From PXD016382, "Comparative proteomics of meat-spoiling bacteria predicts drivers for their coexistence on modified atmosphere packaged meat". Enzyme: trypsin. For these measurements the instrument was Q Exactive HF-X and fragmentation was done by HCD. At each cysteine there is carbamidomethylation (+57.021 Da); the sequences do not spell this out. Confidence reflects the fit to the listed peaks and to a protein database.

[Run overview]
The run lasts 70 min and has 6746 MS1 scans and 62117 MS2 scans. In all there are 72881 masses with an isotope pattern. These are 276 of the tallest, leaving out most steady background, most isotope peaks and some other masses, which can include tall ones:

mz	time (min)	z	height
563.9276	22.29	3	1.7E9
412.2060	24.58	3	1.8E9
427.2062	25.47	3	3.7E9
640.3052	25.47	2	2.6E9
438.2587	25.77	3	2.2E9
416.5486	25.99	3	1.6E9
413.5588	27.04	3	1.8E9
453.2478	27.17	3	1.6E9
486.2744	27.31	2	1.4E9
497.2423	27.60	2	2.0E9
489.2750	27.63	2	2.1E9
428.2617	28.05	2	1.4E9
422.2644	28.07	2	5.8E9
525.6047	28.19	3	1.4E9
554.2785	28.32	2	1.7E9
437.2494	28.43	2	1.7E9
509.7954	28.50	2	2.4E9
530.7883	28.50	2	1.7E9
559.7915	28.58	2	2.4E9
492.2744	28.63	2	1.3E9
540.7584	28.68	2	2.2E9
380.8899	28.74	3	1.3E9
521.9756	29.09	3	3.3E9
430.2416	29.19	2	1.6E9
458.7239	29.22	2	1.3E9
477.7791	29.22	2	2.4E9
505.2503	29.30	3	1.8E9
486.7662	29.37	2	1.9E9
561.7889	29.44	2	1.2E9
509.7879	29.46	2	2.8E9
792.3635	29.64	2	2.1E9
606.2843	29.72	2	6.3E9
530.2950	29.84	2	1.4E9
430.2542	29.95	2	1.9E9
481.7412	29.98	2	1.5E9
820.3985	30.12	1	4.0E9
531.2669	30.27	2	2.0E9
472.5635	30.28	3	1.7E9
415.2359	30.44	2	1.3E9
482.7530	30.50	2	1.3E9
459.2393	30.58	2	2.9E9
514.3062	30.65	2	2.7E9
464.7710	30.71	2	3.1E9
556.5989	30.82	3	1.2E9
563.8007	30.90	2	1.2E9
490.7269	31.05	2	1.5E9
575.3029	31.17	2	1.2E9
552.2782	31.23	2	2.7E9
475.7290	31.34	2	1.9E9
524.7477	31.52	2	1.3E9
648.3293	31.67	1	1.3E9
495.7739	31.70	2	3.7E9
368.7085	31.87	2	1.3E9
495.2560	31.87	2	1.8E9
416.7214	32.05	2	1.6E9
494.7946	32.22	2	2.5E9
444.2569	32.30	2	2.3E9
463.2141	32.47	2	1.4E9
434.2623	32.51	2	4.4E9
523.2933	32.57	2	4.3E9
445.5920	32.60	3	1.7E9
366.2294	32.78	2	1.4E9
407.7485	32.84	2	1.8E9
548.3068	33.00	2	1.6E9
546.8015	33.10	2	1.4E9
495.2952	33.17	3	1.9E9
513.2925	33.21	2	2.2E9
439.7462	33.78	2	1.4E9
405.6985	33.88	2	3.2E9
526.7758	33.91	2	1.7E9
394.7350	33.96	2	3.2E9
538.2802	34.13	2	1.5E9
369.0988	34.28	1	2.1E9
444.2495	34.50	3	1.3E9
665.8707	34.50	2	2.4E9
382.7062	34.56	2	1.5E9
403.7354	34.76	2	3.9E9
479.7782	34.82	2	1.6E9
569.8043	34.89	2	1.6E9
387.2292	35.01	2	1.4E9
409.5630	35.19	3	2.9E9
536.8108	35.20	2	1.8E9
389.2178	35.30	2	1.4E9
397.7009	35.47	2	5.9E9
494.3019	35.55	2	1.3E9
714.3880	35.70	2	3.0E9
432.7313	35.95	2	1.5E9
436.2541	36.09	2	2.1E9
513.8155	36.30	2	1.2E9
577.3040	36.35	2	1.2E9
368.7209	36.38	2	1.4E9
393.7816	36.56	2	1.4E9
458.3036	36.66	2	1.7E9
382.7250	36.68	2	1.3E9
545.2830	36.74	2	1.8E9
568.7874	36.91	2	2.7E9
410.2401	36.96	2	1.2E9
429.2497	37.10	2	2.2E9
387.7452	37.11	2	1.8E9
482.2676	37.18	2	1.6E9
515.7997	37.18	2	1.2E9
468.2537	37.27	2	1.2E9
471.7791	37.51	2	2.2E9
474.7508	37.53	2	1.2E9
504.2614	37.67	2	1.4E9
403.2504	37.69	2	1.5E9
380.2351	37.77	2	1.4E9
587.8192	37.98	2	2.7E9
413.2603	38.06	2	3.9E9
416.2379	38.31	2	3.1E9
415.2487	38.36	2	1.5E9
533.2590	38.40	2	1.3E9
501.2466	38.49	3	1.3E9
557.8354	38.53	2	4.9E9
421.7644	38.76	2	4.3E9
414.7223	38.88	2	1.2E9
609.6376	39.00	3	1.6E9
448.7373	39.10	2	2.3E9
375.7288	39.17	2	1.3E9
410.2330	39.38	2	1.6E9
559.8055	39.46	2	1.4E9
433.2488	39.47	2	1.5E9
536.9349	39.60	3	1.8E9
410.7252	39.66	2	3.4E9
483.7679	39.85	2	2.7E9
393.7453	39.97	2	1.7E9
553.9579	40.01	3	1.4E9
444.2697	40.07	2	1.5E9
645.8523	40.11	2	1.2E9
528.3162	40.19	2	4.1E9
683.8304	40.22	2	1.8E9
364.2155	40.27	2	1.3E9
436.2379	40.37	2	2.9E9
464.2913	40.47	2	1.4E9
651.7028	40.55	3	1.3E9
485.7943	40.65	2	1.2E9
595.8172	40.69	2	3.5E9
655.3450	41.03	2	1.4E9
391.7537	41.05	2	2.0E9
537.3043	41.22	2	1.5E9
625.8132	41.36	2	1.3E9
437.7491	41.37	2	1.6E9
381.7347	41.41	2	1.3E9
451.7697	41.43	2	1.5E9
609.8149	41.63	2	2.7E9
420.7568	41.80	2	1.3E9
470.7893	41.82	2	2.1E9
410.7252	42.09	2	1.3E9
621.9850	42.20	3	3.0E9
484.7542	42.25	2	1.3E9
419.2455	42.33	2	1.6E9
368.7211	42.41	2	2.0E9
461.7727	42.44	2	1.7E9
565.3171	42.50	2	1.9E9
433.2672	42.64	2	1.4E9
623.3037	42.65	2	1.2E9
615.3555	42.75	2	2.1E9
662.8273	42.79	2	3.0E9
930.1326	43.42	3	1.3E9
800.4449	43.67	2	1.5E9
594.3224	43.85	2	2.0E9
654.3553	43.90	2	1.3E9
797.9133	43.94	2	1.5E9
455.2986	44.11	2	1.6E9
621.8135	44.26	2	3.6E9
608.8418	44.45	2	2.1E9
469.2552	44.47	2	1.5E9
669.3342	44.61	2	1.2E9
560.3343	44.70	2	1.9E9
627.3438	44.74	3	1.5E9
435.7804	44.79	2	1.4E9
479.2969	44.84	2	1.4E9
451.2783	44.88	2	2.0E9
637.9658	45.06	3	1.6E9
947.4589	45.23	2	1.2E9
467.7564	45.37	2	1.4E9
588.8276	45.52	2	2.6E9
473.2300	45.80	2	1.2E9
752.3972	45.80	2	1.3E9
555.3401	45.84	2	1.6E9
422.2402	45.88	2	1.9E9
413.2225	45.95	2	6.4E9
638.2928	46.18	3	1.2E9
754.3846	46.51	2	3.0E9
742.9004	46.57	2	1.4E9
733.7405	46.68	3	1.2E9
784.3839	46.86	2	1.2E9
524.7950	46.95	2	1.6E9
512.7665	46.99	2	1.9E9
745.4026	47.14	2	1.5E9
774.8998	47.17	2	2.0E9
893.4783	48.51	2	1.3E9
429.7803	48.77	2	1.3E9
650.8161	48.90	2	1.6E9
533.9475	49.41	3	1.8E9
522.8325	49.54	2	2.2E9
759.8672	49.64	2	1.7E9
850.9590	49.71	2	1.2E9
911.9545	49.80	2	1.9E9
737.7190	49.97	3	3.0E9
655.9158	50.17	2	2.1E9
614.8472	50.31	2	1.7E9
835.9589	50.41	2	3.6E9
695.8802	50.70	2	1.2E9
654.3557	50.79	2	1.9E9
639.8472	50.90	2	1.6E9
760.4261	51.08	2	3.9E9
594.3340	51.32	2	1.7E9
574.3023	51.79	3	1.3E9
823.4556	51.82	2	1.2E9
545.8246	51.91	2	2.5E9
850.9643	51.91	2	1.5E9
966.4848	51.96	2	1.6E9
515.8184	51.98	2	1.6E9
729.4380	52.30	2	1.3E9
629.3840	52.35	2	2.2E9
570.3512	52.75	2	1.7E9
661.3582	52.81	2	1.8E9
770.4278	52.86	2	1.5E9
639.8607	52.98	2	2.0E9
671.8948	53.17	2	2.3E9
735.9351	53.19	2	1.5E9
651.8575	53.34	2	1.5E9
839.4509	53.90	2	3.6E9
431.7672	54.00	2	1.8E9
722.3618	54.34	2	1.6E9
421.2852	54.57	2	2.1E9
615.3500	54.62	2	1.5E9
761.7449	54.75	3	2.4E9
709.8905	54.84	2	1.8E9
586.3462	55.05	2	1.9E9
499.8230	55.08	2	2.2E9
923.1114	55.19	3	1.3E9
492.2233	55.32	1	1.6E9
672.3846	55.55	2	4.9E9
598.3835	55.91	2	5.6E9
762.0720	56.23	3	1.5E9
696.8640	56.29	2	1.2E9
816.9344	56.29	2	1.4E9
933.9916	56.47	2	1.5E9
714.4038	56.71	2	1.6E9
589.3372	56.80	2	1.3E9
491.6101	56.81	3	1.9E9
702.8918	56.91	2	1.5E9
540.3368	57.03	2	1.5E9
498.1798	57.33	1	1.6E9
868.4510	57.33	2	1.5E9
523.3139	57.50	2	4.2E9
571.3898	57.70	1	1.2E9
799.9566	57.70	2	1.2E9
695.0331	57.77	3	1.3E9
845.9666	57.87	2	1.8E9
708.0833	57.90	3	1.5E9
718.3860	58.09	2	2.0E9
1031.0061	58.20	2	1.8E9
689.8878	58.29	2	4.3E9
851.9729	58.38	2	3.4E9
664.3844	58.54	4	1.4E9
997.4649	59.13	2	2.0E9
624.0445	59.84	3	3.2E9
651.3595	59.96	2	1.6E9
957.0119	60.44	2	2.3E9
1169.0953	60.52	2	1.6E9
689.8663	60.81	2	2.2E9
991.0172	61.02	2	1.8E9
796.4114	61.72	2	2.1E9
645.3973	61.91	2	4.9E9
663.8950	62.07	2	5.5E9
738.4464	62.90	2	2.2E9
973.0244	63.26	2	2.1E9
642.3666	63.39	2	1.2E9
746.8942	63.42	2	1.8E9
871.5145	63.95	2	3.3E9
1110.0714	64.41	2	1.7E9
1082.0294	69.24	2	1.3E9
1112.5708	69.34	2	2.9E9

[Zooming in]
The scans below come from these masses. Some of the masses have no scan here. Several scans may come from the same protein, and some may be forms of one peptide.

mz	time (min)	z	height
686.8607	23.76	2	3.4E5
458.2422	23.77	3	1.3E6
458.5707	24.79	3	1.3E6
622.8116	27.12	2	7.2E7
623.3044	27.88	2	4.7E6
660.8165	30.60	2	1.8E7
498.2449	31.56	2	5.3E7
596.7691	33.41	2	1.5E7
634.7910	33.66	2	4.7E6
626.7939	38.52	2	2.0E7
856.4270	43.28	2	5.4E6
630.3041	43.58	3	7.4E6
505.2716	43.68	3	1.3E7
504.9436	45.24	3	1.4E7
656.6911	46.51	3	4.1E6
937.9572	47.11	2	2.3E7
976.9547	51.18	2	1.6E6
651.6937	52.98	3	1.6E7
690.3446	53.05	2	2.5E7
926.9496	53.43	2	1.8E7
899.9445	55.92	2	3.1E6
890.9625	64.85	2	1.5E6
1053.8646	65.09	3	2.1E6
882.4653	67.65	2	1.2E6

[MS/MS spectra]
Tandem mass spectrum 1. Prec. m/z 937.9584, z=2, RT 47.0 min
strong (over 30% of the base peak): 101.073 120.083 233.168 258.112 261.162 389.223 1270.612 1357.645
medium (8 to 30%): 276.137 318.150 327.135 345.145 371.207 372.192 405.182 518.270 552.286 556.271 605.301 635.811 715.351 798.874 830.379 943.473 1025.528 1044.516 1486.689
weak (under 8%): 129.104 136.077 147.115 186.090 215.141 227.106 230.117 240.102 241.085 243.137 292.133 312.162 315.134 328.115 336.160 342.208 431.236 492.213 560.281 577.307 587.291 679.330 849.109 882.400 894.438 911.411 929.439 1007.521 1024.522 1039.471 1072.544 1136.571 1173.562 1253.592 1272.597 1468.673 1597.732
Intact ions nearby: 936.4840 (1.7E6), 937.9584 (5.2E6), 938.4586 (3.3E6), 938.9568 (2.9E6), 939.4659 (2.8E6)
Assignments: 147.12 = y1, 552.29 = y4, 715.35 = y5, 830.38 = y6, 943.47 = y7, 1044.52 = y8, 1173.56 = y9, 1270.61 = y10, 635.81 = y10²⁺, 1357.65 = y11, 679.33 = y11²⁺, 261.16 = b2, 389.22 = b3, 518.27 = b4, 605.30 = b5, 1486.69 = b12, 129.10 = y1-H2O, 371.21 = y3-H2O, 1253.59 = y10-NH3, 798.87 = y13-H2O²⁺, 372.19 = b3-NH3, 587.29 = b5-H2O, 1468.67 = b12-H2O, 1597.73 = b13-NH3, 233.17 = a2, 577.31 = a5, 929.44 = precursor-NH3²⁺, 215.14 = TL internal, 227.11 = PE internal, 230.12 = QE-CO internal, 240.10 = QE-H2O internal, 258.11 = QE internal, 276.14 = FQ internal, 292.13 = YQ internal, 327.14 = QES-H2O internal, 345.15 = QES internal, 405.18 = FQE internal, 492.21 = FQES internal, 556.27 = PETLD internal, 101.07 = immonium Q, 120.08 = immonium F, 136.08 = immonium Y
Match: LFQESPETLDYYQNK [99%]
From: ATP-dependent DNA helicase (pcrA, A0A7Z8D0C1)

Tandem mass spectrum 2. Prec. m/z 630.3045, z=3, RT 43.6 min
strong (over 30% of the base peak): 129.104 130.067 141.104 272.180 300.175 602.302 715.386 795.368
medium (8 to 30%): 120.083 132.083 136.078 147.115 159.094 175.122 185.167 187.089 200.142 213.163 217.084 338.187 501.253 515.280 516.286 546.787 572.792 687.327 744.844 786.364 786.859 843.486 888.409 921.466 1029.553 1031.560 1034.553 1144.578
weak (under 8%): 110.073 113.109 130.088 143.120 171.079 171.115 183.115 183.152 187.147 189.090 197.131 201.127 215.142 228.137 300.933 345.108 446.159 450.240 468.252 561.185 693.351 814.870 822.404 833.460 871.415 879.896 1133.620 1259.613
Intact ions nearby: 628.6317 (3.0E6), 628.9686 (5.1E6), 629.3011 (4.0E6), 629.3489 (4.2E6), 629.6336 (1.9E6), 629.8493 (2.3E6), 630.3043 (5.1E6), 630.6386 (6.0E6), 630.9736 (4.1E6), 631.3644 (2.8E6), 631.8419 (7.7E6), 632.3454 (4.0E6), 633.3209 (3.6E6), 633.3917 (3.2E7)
Assignments: 175.12 = y1, 338.19 = y2, 501.25 = y3, 602.30 = y4, 715.39 = y5, 843.49 = y6, 1029.55 = y8, 515.28 = y8²⁺, 1144.58 = y9, 572.79 = y9²⁺, 1259.61 = y10, 687.33 = y11²⁺, 744.84 = y12²⁺, 795.37 = y13²⁺, 888.41 = y14²⁺, 300.18 = b2, 786.36 = y13-H2O²⁺, 786.86 = y13-NH3²⁺, 879.90 = y14-NH3²⁺, 272.18 = a2, 187.15 = IT-CO internal, 189.09 = TD-CO internal, 197.13 = IT-H2O internal, 215.14 = IT internal, 217.08 = TD internal, 345.11 = DND internal, 446.16 = TDND internal, 136.08 = immonium Y, 159.09 = immonium W
Match: LWTDNDDGEKITYYR [99%]
From: ATP-dependent DNA helicase (pcrA, A0A7Z8D0C1)

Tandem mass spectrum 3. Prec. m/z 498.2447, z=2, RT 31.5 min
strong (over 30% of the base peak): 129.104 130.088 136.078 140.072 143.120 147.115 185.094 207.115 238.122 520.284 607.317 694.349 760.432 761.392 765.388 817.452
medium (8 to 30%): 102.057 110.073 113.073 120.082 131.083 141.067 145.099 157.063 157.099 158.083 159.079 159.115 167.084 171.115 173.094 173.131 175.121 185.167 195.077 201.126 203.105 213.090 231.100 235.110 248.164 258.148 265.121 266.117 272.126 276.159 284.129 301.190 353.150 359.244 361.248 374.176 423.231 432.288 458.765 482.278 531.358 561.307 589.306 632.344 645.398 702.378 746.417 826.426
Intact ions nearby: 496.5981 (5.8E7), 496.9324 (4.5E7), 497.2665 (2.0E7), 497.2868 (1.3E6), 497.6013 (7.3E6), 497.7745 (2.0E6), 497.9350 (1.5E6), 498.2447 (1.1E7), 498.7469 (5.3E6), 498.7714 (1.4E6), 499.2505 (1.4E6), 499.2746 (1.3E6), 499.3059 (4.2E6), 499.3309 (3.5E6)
Assignments: 147.12 = y1, 276.16 = y2, 423.23 = y3, 520.28 = y4, 607.32 = y5, 694.35 = y6, 765.39 = y7, 231.10 = b2, 129.10 = y1-H2O, 130.09 = y1-NH3, 258.15 = y2-H2O, 589.31 = y5-H2O, 213.09 = b2-H2O, 284.13 = b3-H2O, 102.06 = a1, 203.11 = a2, 272.13 = SSP internal, 374.18 = PFE internal, 120.08 = immonium F
Match: ETASSPFEK [99%]
From: ATP-dependent DNA helicase (pcrA, A0A7Z8D0C1)

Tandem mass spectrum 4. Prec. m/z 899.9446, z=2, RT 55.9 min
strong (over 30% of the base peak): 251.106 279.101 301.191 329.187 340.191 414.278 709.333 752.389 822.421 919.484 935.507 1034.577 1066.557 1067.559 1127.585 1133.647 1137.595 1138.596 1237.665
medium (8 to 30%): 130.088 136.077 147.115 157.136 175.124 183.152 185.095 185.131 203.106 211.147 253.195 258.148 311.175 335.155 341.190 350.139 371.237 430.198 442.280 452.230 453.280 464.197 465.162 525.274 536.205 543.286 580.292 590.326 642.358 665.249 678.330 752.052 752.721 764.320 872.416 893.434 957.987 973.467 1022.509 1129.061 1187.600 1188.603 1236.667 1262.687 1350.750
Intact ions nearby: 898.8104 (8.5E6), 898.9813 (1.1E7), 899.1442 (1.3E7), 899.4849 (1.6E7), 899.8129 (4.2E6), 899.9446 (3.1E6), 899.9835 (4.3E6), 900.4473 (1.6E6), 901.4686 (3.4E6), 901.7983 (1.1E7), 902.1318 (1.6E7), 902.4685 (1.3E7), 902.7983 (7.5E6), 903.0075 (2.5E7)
Assignments: 452.23 = y3, 580.29 = y4, 709.33 = y5, 822.42 = y6, 935.51 = y7, 1034.58 = y8, 1133.65 = y9, 1262.69 = y10, 279.10 = b2, 350.14 = b3, 465.16 = b4, 536.21 = b5, 665.25 = b6, 764.32 = b7, 251.11 = a2, 136.08 = immonium Y
Match: DYADAEVVLLEQNYR selected as M+1 [99%]
From: ATP-dependent DNA helicase (pcrA, A0A7Z8D0C1)

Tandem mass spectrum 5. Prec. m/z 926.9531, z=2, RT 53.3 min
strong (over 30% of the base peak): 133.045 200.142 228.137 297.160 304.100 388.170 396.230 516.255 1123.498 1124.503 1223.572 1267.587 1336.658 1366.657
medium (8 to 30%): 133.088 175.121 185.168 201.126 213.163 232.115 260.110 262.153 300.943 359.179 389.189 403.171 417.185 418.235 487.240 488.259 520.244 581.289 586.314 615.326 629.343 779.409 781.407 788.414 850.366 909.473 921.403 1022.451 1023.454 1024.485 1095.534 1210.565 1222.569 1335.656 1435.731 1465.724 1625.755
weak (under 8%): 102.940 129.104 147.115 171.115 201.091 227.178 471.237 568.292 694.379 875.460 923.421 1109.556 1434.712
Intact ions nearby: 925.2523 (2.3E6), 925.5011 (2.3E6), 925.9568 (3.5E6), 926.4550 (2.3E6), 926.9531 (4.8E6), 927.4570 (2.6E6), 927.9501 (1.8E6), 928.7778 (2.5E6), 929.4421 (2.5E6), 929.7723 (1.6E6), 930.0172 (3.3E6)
Assignments: 175.12 = y1, 581.29 = y4, 694.38 = y5, 781.41 = y6, 909.47 = y7, 1095.53 = y9, 1210.57 = y10, 1267.59 = y11, 1366.66 = y12, 1465.72 = y13, 1625.76 = y14, 228.14 = b2, 388.17 = b3, 487.24 = b4, 586.31 = b5, 200.14 = a2, 359.18 = CVV internal, 133.05 = immonium C(cam)
Match: NLCVVGDADQSIYGWR [99%]
From: ATP-dependent DNA helicase (pcrA, A0A7Z8D0C1)
Looks chimeric with: GMDIVIVTTANTDEESR (2+, m/z 925.96): 262.15 = y2, 304.10 = b3, 417.19 = b4, 516.26 = b5, 520.24 = y4, 629.34 = b6, 850.37 = y7, 921.40 = y8, 1022.45 = y9, 1123.50 = y10, 1222.57 = y11, 1335.66 = y12

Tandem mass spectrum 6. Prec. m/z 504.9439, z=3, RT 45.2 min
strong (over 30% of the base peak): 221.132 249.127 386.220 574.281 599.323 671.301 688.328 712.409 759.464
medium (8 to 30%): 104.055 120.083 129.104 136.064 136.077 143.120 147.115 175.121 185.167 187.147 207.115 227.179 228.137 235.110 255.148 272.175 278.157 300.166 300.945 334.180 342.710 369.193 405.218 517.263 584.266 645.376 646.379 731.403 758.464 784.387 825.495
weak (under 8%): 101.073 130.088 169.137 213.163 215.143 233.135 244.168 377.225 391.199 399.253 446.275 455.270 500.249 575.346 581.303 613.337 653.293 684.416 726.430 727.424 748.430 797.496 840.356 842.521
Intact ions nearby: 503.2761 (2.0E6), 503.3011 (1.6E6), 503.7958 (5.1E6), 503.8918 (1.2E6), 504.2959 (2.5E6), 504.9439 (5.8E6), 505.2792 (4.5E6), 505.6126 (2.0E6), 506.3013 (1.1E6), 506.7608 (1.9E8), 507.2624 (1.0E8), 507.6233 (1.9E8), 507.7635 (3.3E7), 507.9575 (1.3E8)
Assignments: 175.12 = y1, 272.18 = y2, 386.22 = y3, 517.26 = y4, 574.28 = y5, 688.33 = y6, 213.16 = b2, 599.32 = b5, 300.17 = b5²⁺, 712.41 = b6, 825.50 = b7, 255.15 = y2-NH3, 369.19 = y3-NH3, 671.30 = y6-NH3, 784.39 = y7-NH3, 185.17 = a2, 684.42 = a6, 797.50 = a7, 227.18 = LL internal, 228.14 = LN internal, 104.06 = immonium M
Match: VLRDDLLNGMNPR [99%]
From: ATP-dependent DNA helicase (pcrA, A0A7Z8D0C1)

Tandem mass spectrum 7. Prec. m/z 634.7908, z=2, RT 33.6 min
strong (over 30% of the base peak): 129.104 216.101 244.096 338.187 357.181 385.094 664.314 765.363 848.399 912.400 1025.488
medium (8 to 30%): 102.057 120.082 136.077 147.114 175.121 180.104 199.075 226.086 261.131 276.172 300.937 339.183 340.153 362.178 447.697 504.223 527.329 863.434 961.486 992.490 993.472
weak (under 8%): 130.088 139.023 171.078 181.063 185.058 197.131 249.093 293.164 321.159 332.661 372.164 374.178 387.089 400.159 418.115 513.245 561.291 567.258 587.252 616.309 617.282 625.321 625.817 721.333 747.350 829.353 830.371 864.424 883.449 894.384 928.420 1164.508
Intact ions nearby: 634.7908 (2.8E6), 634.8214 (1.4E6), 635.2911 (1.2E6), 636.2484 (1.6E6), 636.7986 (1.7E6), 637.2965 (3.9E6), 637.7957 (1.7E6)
Assignments: 175.12 = y1, 338.19 = y2, 567.26 = y4, 664.31 = y5, 332.66 = y5²⁺, 765.36 = y6, 912.40 = y7, 1025.49 = y8, 513.25 = y8²⁺, 244.10 = b2, 357.18 = b3, 504.22 = b4, 321.16 = y2-NH3, 747.35 = y6-H2O, 374.18 = y6-H2O²⁺, 848.40 = y7-CH4SO, 894.38 = y7-H2O, 447.70 = y7-H2O²⁺, 961.49 = y8-CH4SO, 226.09 = b2-H2O, 340.15 = b3-NH3, 587.25 = b5-H2O, 216.10 = a2, 249.09 = M[Oxidation]T internal, 261.13 = LM[Oxidation] internal, 362.18 = LM[Oxidation]T internal, 102.06 = immonium E, 136.08 = immonium Y
Match: NELM[Oxidation]TPNDYR [99%]
From: ATP-dependent DNA helicase (pcrA, A0A7Z8D0C1)

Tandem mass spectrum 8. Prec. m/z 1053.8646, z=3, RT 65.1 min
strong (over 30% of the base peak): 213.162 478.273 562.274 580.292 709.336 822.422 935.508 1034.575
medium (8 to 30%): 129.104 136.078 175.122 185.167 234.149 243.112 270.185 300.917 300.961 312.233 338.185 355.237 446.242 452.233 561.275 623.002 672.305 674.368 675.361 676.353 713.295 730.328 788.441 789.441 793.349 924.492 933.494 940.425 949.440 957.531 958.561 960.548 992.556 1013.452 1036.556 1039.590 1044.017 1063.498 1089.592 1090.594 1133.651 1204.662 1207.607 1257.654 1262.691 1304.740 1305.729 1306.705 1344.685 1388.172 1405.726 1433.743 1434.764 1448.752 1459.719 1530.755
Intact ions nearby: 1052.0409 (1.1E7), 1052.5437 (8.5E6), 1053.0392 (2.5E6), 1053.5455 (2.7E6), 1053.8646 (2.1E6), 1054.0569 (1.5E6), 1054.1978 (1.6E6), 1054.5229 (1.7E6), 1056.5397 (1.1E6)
Assignments: 175.12 = y1, 338.19 = y2, 452.23 = y3, 580.29 = y4, 709.34 = y5, 822.42 = y6, 935.51 = y7, 1034.58 = y8, 1133.65 = y9, 1262.69 = y10, 1448.75 = y12, 243.11 = b3, 730.33 = b7, 1013.45 = b18²⁺, 713.30 = b7-NH3, 940.43 = b9-NH3, 185.17 = VL-CO internal, 213.16 = VL internal, 312.23 = VVL internal, 136.08 = immonium Y
Match: GANMENILNFEKDYADAEVVLLEQNYR selected as M+1 [90%] / GANMENILN[Deamidated]FEKDYADAEVVLLEQNYR [5%]
From: ATP-dependent DNA helicase (pcrA, A0A7Z8D0C1)

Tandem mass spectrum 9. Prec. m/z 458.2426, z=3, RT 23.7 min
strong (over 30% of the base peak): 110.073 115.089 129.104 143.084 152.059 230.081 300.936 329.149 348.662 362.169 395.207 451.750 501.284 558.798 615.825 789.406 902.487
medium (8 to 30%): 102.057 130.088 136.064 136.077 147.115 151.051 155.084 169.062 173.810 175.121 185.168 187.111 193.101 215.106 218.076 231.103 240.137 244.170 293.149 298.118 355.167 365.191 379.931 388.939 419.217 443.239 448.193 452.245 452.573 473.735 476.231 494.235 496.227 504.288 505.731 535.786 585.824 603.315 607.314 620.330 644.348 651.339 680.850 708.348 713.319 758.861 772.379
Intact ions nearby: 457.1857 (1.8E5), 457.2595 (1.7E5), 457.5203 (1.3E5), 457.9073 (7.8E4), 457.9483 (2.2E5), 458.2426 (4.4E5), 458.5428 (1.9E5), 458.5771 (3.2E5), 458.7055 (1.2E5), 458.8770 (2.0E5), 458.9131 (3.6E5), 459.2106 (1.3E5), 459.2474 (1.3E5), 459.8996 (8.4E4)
Assignments: 147.12 = y1, 789.41 = y7, 395.21 = y7²⁺, 902.49 = y8, 451.75 = y8²⁺, 501.28 = y9²⁺, 558.80 = y10²⁺, 615.83 = y11²⁺, 651.34 = y12²⁺, 143.08 = b2, 129.10 = y1-H2O, 130.09 = y1-NH3, 772.38 = y7-NH3, 443.24 = y8-NH3²⁺, 115.09 = a2, 329.15 = NDV internal
Match: AANDVIGNNSNRK [99%]
From: ATP-dependent DNA helicase (pcrA, A0A7Z8D0C1)

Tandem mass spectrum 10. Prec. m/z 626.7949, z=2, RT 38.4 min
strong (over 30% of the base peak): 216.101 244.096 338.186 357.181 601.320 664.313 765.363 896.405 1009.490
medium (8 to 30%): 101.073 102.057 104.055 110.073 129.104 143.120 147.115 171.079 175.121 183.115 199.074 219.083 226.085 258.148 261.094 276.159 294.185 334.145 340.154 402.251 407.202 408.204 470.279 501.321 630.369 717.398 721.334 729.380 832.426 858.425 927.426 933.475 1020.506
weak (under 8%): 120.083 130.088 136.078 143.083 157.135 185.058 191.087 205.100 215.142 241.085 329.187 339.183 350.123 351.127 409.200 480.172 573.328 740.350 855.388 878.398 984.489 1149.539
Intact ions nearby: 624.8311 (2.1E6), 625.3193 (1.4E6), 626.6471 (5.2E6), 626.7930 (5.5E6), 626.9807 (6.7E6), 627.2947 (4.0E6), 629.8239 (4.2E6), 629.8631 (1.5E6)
Against scan 7, this peptide measures about 15.99 Da lighter. The peaks in common include scan 7's b2, b3, y1, y2, y5 and y6. Moved by the same mass: that scan's y7 to 896.41, y8 to 1009.49.
Assignments: 175.12 = y1, 338.19 = y2, 664.31 = y5, 765.36 = y6, 896.41 = y7, 1009.49 = y8, 244.10 = b2, 357.18 = b3, 878.40 = y7-H2O, 226.09 = b2-H2O, 340.15 = b3-NH3, 216.10 = a2, 329.19 = a3, 102.06 = immonium E, 104.06 = immonium M, 136.08 = immonium Y
Match: NELMTPNDYR [99%]
From: ATP-dependent DNA helicase (pcrA, A0A7Z8D0C1)
Looks chimeric with: RLEAMQESTDSEVQVR (3+, m/z 626.65): 402.25 = y3, 470.28 = b4, 501.32 = y4, 601.32 = b5, 630.37 = y5, 717.40 = y6, 729.38 = b6, 832.43 = y7, 858.43 = b7, 933.48 = y8, 1020.51 = y9

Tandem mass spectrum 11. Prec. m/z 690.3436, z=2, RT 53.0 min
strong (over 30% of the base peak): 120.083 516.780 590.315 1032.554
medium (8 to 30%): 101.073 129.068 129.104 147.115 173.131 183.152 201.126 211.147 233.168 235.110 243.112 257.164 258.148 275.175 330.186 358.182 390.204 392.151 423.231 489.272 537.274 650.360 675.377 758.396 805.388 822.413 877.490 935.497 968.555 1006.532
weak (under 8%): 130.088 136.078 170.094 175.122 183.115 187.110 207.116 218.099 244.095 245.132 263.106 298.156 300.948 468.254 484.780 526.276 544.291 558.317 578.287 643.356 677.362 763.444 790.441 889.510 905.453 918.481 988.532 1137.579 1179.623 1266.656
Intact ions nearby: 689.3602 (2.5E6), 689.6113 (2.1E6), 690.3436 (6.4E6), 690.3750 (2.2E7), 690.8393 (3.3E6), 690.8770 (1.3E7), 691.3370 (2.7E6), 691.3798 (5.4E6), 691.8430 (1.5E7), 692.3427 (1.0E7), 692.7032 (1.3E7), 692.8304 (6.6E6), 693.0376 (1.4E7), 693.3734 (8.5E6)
Assignments: 147.12 = y1, 423.23 = y3, 537.27 = y4, 650.36 = y5, 763.44 = y6, 877.49 = y7, 1006.53 = y8, 1137.58 = y9, 129.07 = b2, 243.11 = b3, 129.10 = y1-H2O, 130.09 = y1-NH3, 258.15 = y2-H2O, 988.53 = y8-H2O, 101.07 = a2, 120.08 = immonium F
Match: GANMENILNFEK [99%]
From: ATP-dependent DNA helicase (pcrA, A0A7Z8D0C1)
Looks chimeric with: ISFPIM[Oxidation]SVVDQK (2+, m/z 690.38): 201.13 = b2, 275.18 = y2, 390.20 = y3, 489.27 = y4, 675.38 = y6, 822.41 = y7, 935.50 = y8, 1032.55 = y9, 1179.62 = y10, 1266.66 = y11

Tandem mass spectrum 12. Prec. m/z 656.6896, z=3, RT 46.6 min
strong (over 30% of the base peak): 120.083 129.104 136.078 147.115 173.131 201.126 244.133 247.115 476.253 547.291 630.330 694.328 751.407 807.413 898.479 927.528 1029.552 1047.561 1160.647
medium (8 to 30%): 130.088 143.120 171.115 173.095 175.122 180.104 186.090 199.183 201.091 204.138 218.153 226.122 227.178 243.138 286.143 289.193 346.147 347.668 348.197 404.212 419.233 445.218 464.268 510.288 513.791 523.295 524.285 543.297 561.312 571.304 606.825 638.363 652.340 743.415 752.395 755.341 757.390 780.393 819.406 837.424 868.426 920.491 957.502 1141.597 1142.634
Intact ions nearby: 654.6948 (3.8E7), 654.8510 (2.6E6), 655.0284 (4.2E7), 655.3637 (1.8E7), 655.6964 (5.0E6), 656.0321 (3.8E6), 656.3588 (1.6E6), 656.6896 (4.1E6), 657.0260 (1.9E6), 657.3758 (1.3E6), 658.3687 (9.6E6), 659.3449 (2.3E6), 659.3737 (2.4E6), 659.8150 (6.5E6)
Assignments: 147.12 = y1, 204.14 = y2, 419.23 = y5, 476.25 = y6, 547.29 = y7, 694.33 = y8, 347.67 = y8²⁺, 807.41 = y9, 404.21 = y9²⁺, 920.49 = y10, 201.09 = b2, 780.39 = b7, 837.42 = b8, 1047.56 = b10, 524.29 = b10²⁺, 1160.65 = b11, 129.10 = y1-H2O, 130.09 = y1-NH3, 630.33 = y8-CH4SO, 743.42 = y9-CH4SO, 819.41 = b8-H2O, 1029.55 = b10-H2O, 1142.63 = b11-H2O, 173.10 = a2, 186.09 = GAG internal
Match: EAVIHTEGPLLIM[Oxidation]AGAGSGK selected as M+1 [99%]
From: ATP-dependent DNA helicase (pcrA, A0A7Z8D0C1)

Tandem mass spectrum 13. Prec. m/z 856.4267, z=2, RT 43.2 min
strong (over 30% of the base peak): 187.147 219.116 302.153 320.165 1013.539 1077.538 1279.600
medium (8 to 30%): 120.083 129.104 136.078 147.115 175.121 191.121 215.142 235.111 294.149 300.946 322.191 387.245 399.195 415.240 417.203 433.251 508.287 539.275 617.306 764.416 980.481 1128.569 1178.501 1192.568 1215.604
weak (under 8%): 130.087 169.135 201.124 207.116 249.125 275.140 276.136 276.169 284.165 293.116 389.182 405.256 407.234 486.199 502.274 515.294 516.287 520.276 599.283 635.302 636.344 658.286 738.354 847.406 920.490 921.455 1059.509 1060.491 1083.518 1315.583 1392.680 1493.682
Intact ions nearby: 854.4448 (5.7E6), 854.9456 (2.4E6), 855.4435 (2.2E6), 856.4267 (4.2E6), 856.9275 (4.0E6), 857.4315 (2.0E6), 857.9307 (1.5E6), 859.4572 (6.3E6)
Assignments: 147.12 = y1, 294.15 = y2, 407.23 = y3, 508.29 = y4, 636.34 = y5, 764.42 = y6, 980.48 = y8, 1077.54 = y9, 539.28 = y9²⁺, 1192.57 = y10, 1279.60 = y11, 1392.68 = y12, 219.12 = b2, 320.17 = b3, 433.25 = b4, 520.28 = b5, 635.30 = b6, 129.10 = y1-H2O, 130.09 = y1-NH3, 1013.54 = y9-CH4SO, 1059.51 = y9-H2O, 1060.49 = y9-NH3, 1128.57 = y10-CH4SO, 1215.60 = y11-CH4SO, 738.35 = y13-H2O²⁺, 302.15 = b3-H2O, 415.24 = b4-H2O, 502.27 = b5-H2O, 617.31 = b6-H2O, 191.12 = a2, 405.26 = a4, 847.41 = precursor-H2O²⁺, 187.15 = TI-CO internal, 201.12 = IS internal, 215.14 = TI internal, 249.13 = FT internal, 417.20 = TISD internal, 120.08 = immonium F
Match: AFTISDPSEQQTLM[Oxidation]K [99%]
From: ATP-dependent DNA helicase (pcrA, A0A7Z8D0C1)

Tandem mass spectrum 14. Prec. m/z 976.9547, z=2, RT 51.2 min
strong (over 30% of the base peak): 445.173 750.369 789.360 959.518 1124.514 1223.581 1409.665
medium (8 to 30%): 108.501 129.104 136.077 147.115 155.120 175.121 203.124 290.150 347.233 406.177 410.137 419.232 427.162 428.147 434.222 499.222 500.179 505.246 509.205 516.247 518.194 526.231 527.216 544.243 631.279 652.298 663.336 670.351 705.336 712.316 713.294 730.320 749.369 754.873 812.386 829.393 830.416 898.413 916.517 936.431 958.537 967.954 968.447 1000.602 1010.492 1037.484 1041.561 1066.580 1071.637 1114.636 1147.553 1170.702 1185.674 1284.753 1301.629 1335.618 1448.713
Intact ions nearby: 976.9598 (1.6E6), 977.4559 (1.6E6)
Assignments: 175.12 = y1, 434.22 = y3, 652.30 = y5, 789.36 = y6, 936.43 = y7, 1037.48 = y8, 1124.51 = y9, 1223.58 = y10, 1409.67 = y11, 705.34 = y11²⁺, 754.87 = y12²⁺, 812.39 = y13²⁺, 445.17 = b5, 544.24 = b6, 730.32 = b7, 829.39 = b8, 427.16 = b5-H2O, 428.15 = b5-NH3, 526.23 = b6-H2O, 527.22 = b6-NH3, 712.32 = b7-H2O, 713.29 = b7-NH3, 898.41 = b9-H2O, 516.25 = a6, 967.95 = precursor-H2O²⁺, 968.45 = precursor-NH3²⁺
Match: TGGNDVWVSTFHSMCVR [99%]
From: ATP-dependent DNA helicase (pcrA, A0A7Z8D0C1)

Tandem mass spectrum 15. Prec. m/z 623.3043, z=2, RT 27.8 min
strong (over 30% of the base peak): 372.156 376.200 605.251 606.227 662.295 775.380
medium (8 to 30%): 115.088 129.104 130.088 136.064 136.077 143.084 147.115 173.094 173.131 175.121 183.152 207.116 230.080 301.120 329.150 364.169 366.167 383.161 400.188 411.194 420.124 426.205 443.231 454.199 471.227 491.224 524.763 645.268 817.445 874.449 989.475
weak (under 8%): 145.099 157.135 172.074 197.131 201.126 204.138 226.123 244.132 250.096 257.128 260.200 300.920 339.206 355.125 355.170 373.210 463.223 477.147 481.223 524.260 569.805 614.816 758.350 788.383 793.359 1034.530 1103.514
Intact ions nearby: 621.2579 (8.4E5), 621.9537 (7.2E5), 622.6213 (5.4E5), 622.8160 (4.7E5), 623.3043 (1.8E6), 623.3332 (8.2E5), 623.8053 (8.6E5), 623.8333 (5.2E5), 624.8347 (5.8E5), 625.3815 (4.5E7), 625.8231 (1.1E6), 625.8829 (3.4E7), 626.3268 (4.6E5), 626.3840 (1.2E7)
Against scan 9, this peptide measures about 127.11 Da lighter. Recurring here: scan 9's b2. Shifted by that mass: scan 9's y7 to 662.30 (y6 here), y8 to 775.38 (y7 here).
Assignments: 175.12 = y1, 376.20 = y3, 491.22 = y4, 662.30 = y6, 775.38 = y7, 874.45 = y8, 989.48 = y9, 1103.51 = y10, 143.08 = b2, 257.13 = b3, 372.16 = b4, 471.23 = b5, 645.27 = y6-NH3, 758.35 = y7-NH3, 355.13 = b4-NH3, 454.20 = b5-NH3, 115.09 = a2, 443.23 = a5, 172.07 = GN internal, 230.08 = ND internal, 301.12 = AND internal, 329.15 = NDV internal, 400.19 = ANDV internal
Match: AANDVIGNN[Deamidated]SNR [95%]
From: ATP-dependent DNA helicase (pcrA, A0A7Z8D0C1)

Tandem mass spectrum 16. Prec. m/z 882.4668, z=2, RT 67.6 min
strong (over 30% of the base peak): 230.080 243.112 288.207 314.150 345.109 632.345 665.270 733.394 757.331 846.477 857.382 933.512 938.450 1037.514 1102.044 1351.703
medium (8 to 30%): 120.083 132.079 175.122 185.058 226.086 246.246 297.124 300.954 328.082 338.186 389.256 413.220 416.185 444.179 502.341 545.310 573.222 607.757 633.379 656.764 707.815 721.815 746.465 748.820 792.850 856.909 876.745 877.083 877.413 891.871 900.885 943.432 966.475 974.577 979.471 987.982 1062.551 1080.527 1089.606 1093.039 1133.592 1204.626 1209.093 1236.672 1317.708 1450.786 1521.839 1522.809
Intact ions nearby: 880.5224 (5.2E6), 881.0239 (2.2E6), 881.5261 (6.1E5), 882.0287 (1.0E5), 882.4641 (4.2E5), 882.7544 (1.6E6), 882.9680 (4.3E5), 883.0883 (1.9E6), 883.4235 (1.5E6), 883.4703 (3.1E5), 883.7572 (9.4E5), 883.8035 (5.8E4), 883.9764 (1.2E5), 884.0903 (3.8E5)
Assignments: 175.12 = y1, 288.21 = y2, 389.26 = y3, 502.34 = y4, 633.38 = y5, 746.47 = y6, 974.58 = y8, 1089.61 = y9, 545.31 = y9²⁺, 1236.67 = y10, 1351.70 = y11, 1450.79 = y12, 243.11 = b2, 314.15 = b3, 413.22 = b4, 226.09 = b2-NH3, 297.12 = b3-NH3, 120.08 = immonium F
Match: NQAVDFDDLIMLTIR [99%]
From: ATP-dependent DNA helicase (pcrA, A0A7Z8D0C1)

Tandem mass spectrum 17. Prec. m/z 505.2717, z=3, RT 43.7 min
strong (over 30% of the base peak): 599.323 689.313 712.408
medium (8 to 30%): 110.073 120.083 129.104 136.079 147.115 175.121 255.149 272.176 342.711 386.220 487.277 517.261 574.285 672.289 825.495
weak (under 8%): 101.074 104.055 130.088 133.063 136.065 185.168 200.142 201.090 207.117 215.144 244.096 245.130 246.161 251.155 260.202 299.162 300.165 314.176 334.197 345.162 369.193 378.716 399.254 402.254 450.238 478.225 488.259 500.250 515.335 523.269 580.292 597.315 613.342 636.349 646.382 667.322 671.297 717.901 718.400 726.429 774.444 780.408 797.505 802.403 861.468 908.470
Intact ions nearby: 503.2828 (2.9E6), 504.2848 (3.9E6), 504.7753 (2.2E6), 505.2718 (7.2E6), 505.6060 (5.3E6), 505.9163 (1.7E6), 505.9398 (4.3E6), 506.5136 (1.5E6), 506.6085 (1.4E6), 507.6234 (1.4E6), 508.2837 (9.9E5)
Relative to scan 6, the neutral mass is about 0.98 Da heavier. Recurring here: scan 6's b5²⁺, b6, b7, y1, y2, y3, y4 and y5. Moved by the same mass: scan 6's y6 to 689.31.
Assignments: 175.12 = y1, 272.18 = y2, 386.22 = y3, 517.26 = y4, 574.29 = y5, 689.31 = y6, 345.16 = y6²⁺, 802.40 = y7, 599.32 = b5, 300.17 = b5²⁺, 712.41 = b6, 825.50 = b7, 255.15 = y2-NH3, 369.19 = y3-NH3, 672.29 = y6-NH3, 185.17 = a2, 500.25 = LRDD internal, 104.06 = immonium M
Match: VLRDDLLN[Deamidated]GMNPR [99%]
From: ATP-dependent DNA helicase (pcrA, A0A7Z8D0C1)

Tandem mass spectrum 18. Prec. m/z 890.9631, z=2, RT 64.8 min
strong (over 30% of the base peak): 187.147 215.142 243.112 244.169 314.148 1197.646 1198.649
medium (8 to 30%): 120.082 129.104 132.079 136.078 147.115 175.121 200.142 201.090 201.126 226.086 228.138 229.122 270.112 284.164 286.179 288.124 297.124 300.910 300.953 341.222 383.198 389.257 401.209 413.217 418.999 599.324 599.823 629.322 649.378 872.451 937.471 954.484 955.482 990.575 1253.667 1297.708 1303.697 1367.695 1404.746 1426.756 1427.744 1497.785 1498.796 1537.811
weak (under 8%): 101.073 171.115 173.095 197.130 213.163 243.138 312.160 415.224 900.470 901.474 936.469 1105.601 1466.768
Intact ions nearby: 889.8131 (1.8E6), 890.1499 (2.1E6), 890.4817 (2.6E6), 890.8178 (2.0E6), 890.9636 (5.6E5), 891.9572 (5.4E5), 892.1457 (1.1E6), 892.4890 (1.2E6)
Assignments: 175.12 = y1, 389.26 = y3, 649.38 = y5, 990.58 = y8, 1105.60 = y9, 1367.70 = y11, 1466.77 = y12, 1537.81 = y13, 243.11 = b2, 314.15 = b3, 413.22 = b4, 1303.70 = y11-CH4SO, 226.09 = b2-NH3, 297.12 = b3-NH3, 101.07 = immonium Q, 120.08 = immonium F
Match: NQAVDFDDLIM[Oxidation]LTIR selected as M+1 [99%]
From: ATP-dependent DNA helicase (pcrA, A0A7Z8D0C1)

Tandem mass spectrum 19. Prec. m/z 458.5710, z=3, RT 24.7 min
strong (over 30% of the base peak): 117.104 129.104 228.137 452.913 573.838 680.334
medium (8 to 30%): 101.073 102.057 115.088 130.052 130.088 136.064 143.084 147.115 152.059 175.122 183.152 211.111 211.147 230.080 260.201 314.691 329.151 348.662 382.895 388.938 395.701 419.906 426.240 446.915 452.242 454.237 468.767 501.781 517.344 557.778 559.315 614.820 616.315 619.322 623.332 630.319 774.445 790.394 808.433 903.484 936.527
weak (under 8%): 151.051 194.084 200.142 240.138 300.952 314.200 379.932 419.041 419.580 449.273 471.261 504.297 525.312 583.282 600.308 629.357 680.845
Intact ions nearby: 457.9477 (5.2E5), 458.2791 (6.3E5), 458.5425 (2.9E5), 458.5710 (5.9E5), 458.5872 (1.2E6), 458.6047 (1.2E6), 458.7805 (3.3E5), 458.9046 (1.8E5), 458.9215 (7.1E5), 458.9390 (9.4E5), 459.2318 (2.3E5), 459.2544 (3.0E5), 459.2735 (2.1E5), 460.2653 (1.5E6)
Relative to scan 9, this peptide measures about 0.99 Da heavier. Shared peaks include that scan's b2 and y1. Moved by the same mass, divided by the ion's charge: that scan's y7 to 790.39, y7²⁺ to 395.70, y8 to 903.48, y8²⁺ to 452.24, y9²⁺ to 501.78.
Assignments: 147.12 = y1, 504.30 = y4, 619.32 = y5, 790.39 = y7, 395.70 = y7²⁺, 903.48 = y8, 452.24 = y8²⁺, 501.78 = y9²⁺, 616.32 = y11²⁺, 143.08 = b2, 129.10 = y1-H2O, 130.09 = y1-NH3, 115.09 = a2
Match: AANDVIGNN[Deamidated]SNRK [90%] / AANDVIGN[Deamidated]NSNRK [5%]
From: ATP-dependent DNA helicase (pcrA, A0A7Z8D0C1)

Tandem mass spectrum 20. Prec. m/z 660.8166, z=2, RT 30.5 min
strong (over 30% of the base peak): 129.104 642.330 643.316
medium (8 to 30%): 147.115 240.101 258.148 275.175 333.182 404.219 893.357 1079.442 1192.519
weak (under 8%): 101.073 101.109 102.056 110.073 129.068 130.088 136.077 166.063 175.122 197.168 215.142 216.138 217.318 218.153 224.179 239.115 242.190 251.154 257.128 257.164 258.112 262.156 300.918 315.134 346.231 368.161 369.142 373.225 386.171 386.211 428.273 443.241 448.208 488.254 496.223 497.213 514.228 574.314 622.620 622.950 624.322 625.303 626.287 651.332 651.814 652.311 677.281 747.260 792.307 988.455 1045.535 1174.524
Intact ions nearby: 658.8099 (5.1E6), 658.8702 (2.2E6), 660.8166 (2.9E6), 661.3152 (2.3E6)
Assignments: 147.12 = y1, 333.18 = y3, 448.21 = y4, 677.28 = y6, 792.31 = y7, 893.36 = y8, 1079.44 = y9, 1192.52 = y10, 242.19 = b2, 428.27 = b3, 988.46 = b8, 1174.52 = b10, 129.10 = y1-H2O, 130.09 = y1-NH3, 258.15 = y2-H2O, 224.18 = b2-H2O, 514.23 = b9-H2O²⁺, 101.11 = a1, 651.81 = precursor-H2O²⁺, 652.31 = precursor-NH3²⁺, 102.06 = immonium E
Match: KLWTDNDDGEK [99%]
From: ATP-dependent DNA helicase (pcrA, A0A7Z8D0C1)

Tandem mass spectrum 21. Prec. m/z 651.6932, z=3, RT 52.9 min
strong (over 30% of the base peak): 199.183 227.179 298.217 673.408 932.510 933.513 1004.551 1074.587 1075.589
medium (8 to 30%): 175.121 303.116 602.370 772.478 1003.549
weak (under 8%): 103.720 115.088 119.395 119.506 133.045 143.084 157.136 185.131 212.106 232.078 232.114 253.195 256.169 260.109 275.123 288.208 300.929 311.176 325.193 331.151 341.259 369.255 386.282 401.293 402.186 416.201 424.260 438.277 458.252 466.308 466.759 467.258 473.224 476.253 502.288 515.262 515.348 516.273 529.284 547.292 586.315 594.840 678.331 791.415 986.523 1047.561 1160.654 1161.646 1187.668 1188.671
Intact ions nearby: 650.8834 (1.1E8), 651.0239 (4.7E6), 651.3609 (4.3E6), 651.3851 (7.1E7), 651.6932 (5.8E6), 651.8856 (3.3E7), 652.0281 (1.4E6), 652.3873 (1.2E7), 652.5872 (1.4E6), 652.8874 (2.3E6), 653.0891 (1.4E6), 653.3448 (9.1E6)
Assignments: 476.25 = y6, 547.29 = y7, 678.33 = y8, 791.42 = y9, 1047.56 = b10, 1160.65 = b11, 529.28 = y7-H2O
Match: EAVIHTEGPLLIMAGAGSGK selected as M+2 [70%]
From: ATP-dependent DNA helicase (pcrA, A0A7Z8D0C1), if the peptide is right

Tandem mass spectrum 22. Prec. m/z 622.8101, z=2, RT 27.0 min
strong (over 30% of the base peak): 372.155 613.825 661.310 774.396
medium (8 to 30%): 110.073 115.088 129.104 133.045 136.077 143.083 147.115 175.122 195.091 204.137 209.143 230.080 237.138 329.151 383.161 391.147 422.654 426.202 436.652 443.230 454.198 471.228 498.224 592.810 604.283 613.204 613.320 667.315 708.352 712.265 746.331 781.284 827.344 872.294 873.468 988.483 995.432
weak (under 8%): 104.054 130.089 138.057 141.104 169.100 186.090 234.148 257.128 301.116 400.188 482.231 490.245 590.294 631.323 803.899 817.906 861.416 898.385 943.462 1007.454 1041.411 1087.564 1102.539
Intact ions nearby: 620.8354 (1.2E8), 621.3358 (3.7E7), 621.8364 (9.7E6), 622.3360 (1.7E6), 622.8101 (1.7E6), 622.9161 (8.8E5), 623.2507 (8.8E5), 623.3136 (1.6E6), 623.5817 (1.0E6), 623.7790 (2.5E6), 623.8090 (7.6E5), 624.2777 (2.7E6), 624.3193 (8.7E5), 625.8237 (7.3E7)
Relative to scan 15, the neutral mass is about 0.99 Da lighter. Shared peaks include that scan's b2, b3, b4, b5 and y1. Moved by the same mass: that scan's y4 to 490.25, y6 to 661.31, y7 to 774.40, y8 to 873.47, y10 to 1102.54.
Assignments: 175.12 = y1, 490.25 = y4, 604.28 = y5, 661.31 = y6, 774.40 = y7, 873.47 = y8, 1102.54 = y10, 143.08 = b2, 257.13 = b3, 372.16 = b4, 471.23 = b5, 454.20 = b5-NH3, 115.09 = a2, 443.23 = a5, 301.12 = AND internal, 329.15 = NDV internal, 400.19 = ANDV internal
Match: AANDVIGNNSNR [99%]
From: ATP-dependent DNA helicase (pcrA, A0A7Z8D0C1)

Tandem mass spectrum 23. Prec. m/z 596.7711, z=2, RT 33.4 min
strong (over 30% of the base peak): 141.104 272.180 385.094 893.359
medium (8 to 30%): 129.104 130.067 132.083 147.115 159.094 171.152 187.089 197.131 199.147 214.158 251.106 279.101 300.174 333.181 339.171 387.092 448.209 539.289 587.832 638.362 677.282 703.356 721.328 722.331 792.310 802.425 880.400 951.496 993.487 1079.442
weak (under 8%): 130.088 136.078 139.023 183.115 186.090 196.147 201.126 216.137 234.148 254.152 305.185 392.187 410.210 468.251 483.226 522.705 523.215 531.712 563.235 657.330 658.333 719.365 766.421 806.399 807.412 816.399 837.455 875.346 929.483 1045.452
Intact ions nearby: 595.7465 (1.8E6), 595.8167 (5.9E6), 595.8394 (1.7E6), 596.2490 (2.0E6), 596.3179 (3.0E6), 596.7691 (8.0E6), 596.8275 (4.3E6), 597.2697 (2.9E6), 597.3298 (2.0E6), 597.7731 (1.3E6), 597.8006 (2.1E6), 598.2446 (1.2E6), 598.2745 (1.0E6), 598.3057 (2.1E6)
Relative to scan 20, this peptide measures about 128.09 Da lighter. Shared peaks include scan 20's y1, y3, y4, y6, y7, y8 and y9. Moved by the same mass: scan 20's b3 to 300.17 (b2 here).
Assignments: 147.12 = y1, 333.18 = y3, 448.21 = y4, 563.24 = y5, 677.28 = y6, 792.31 = y7, 893.36 = y8, 1079.44 = y9, 300.17 = b2, 129.10 = y1-H2O, 130.09 = y1-NH3, 875.35 = y8-H2O, 531.71 = y9-NH3²⁺, 272.18 = a2, 159.09 = immonium W
Match: LWTDNDDGEK [90%]
From: ATP-dependent DNA helicase (pcrA, A0A7Z8D0C1)

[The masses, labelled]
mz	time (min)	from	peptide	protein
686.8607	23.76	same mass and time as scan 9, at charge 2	AANDVIGNNSNRK	pcrA
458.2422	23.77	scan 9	AANDVIGNNSNRK	pcrA
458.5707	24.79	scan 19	AANDVIGNN[Deamidated]SNRK (site uncertain)	pcrA
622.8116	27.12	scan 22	AANDVIGNNSNR	pcrA
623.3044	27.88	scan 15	AANDVIGNN[Deamidated]SNR	pcrA
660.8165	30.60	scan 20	KLWTDNDDGEK	pcrA
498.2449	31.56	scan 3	ETASSPFEK	pcrA
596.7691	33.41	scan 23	LWTDNDDGEK	pcrA
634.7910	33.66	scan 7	NELM[Oxidation]TPNDYR	pcrA
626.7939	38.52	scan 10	NELMTPNDYR	pcrA
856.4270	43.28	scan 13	AFTISDPSEQQTLM[Oxidation]K	pcrA
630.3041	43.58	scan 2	LWTDNDDGEKITYYR	pcrA
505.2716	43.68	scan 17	VLRDDLLN[Deamidated]GMNPR	pcrA
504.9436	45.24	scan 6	VLRDDLLNGMNPR	pcrA
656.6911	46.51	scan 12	EAVIHTEGPLLIM[Oxidation]AGAGSGK selected as M+1	pcrA
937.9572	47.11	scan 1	LFQESPETLDYYQNK	pcrA
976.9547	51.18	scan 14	TGGNDVWVSTFHSMCVR	pcrA
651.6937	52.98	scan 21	EAVIHTEGPLLIMAGAGSGK selected as M+2 (uncertain)	pcrA, if the peptide is right
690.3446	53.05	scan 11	GANMENILNFEK	pcrA
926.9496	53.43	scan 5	NLCVVGDADQSIYGWR	pcrA
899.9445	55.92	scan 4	DYADAEVVLLEQNYR selected as M+1	pcrA
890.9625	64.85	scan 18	NQAVDFDDLIM[Oxidation]LTIR selected as M+1	pcrA
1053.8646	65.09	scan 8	GANMENILNFEKDYADAEVVLLEQNYR selected as M+1	pcrA
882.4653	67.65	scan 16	NQAVDFDDLIMLTIR	pcrA

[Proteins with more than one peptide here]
- Scans 1, 2, 3, 4, 5, 6, 7, 8, 9, 10, 11, 12, 13, 14, 15, 16, 17, 18, 19, 20, 22 and 23: 17 peptides of ATP-dependent DNA helicase (pcrA, A0A7Z8D0C1). These scans cover residues 2-14, 17-36, 81-97, 111-125, 152-170, 186-215, 244-286, 294-306 and 309-324 of its 741 residues. Scan 21 may belong here too.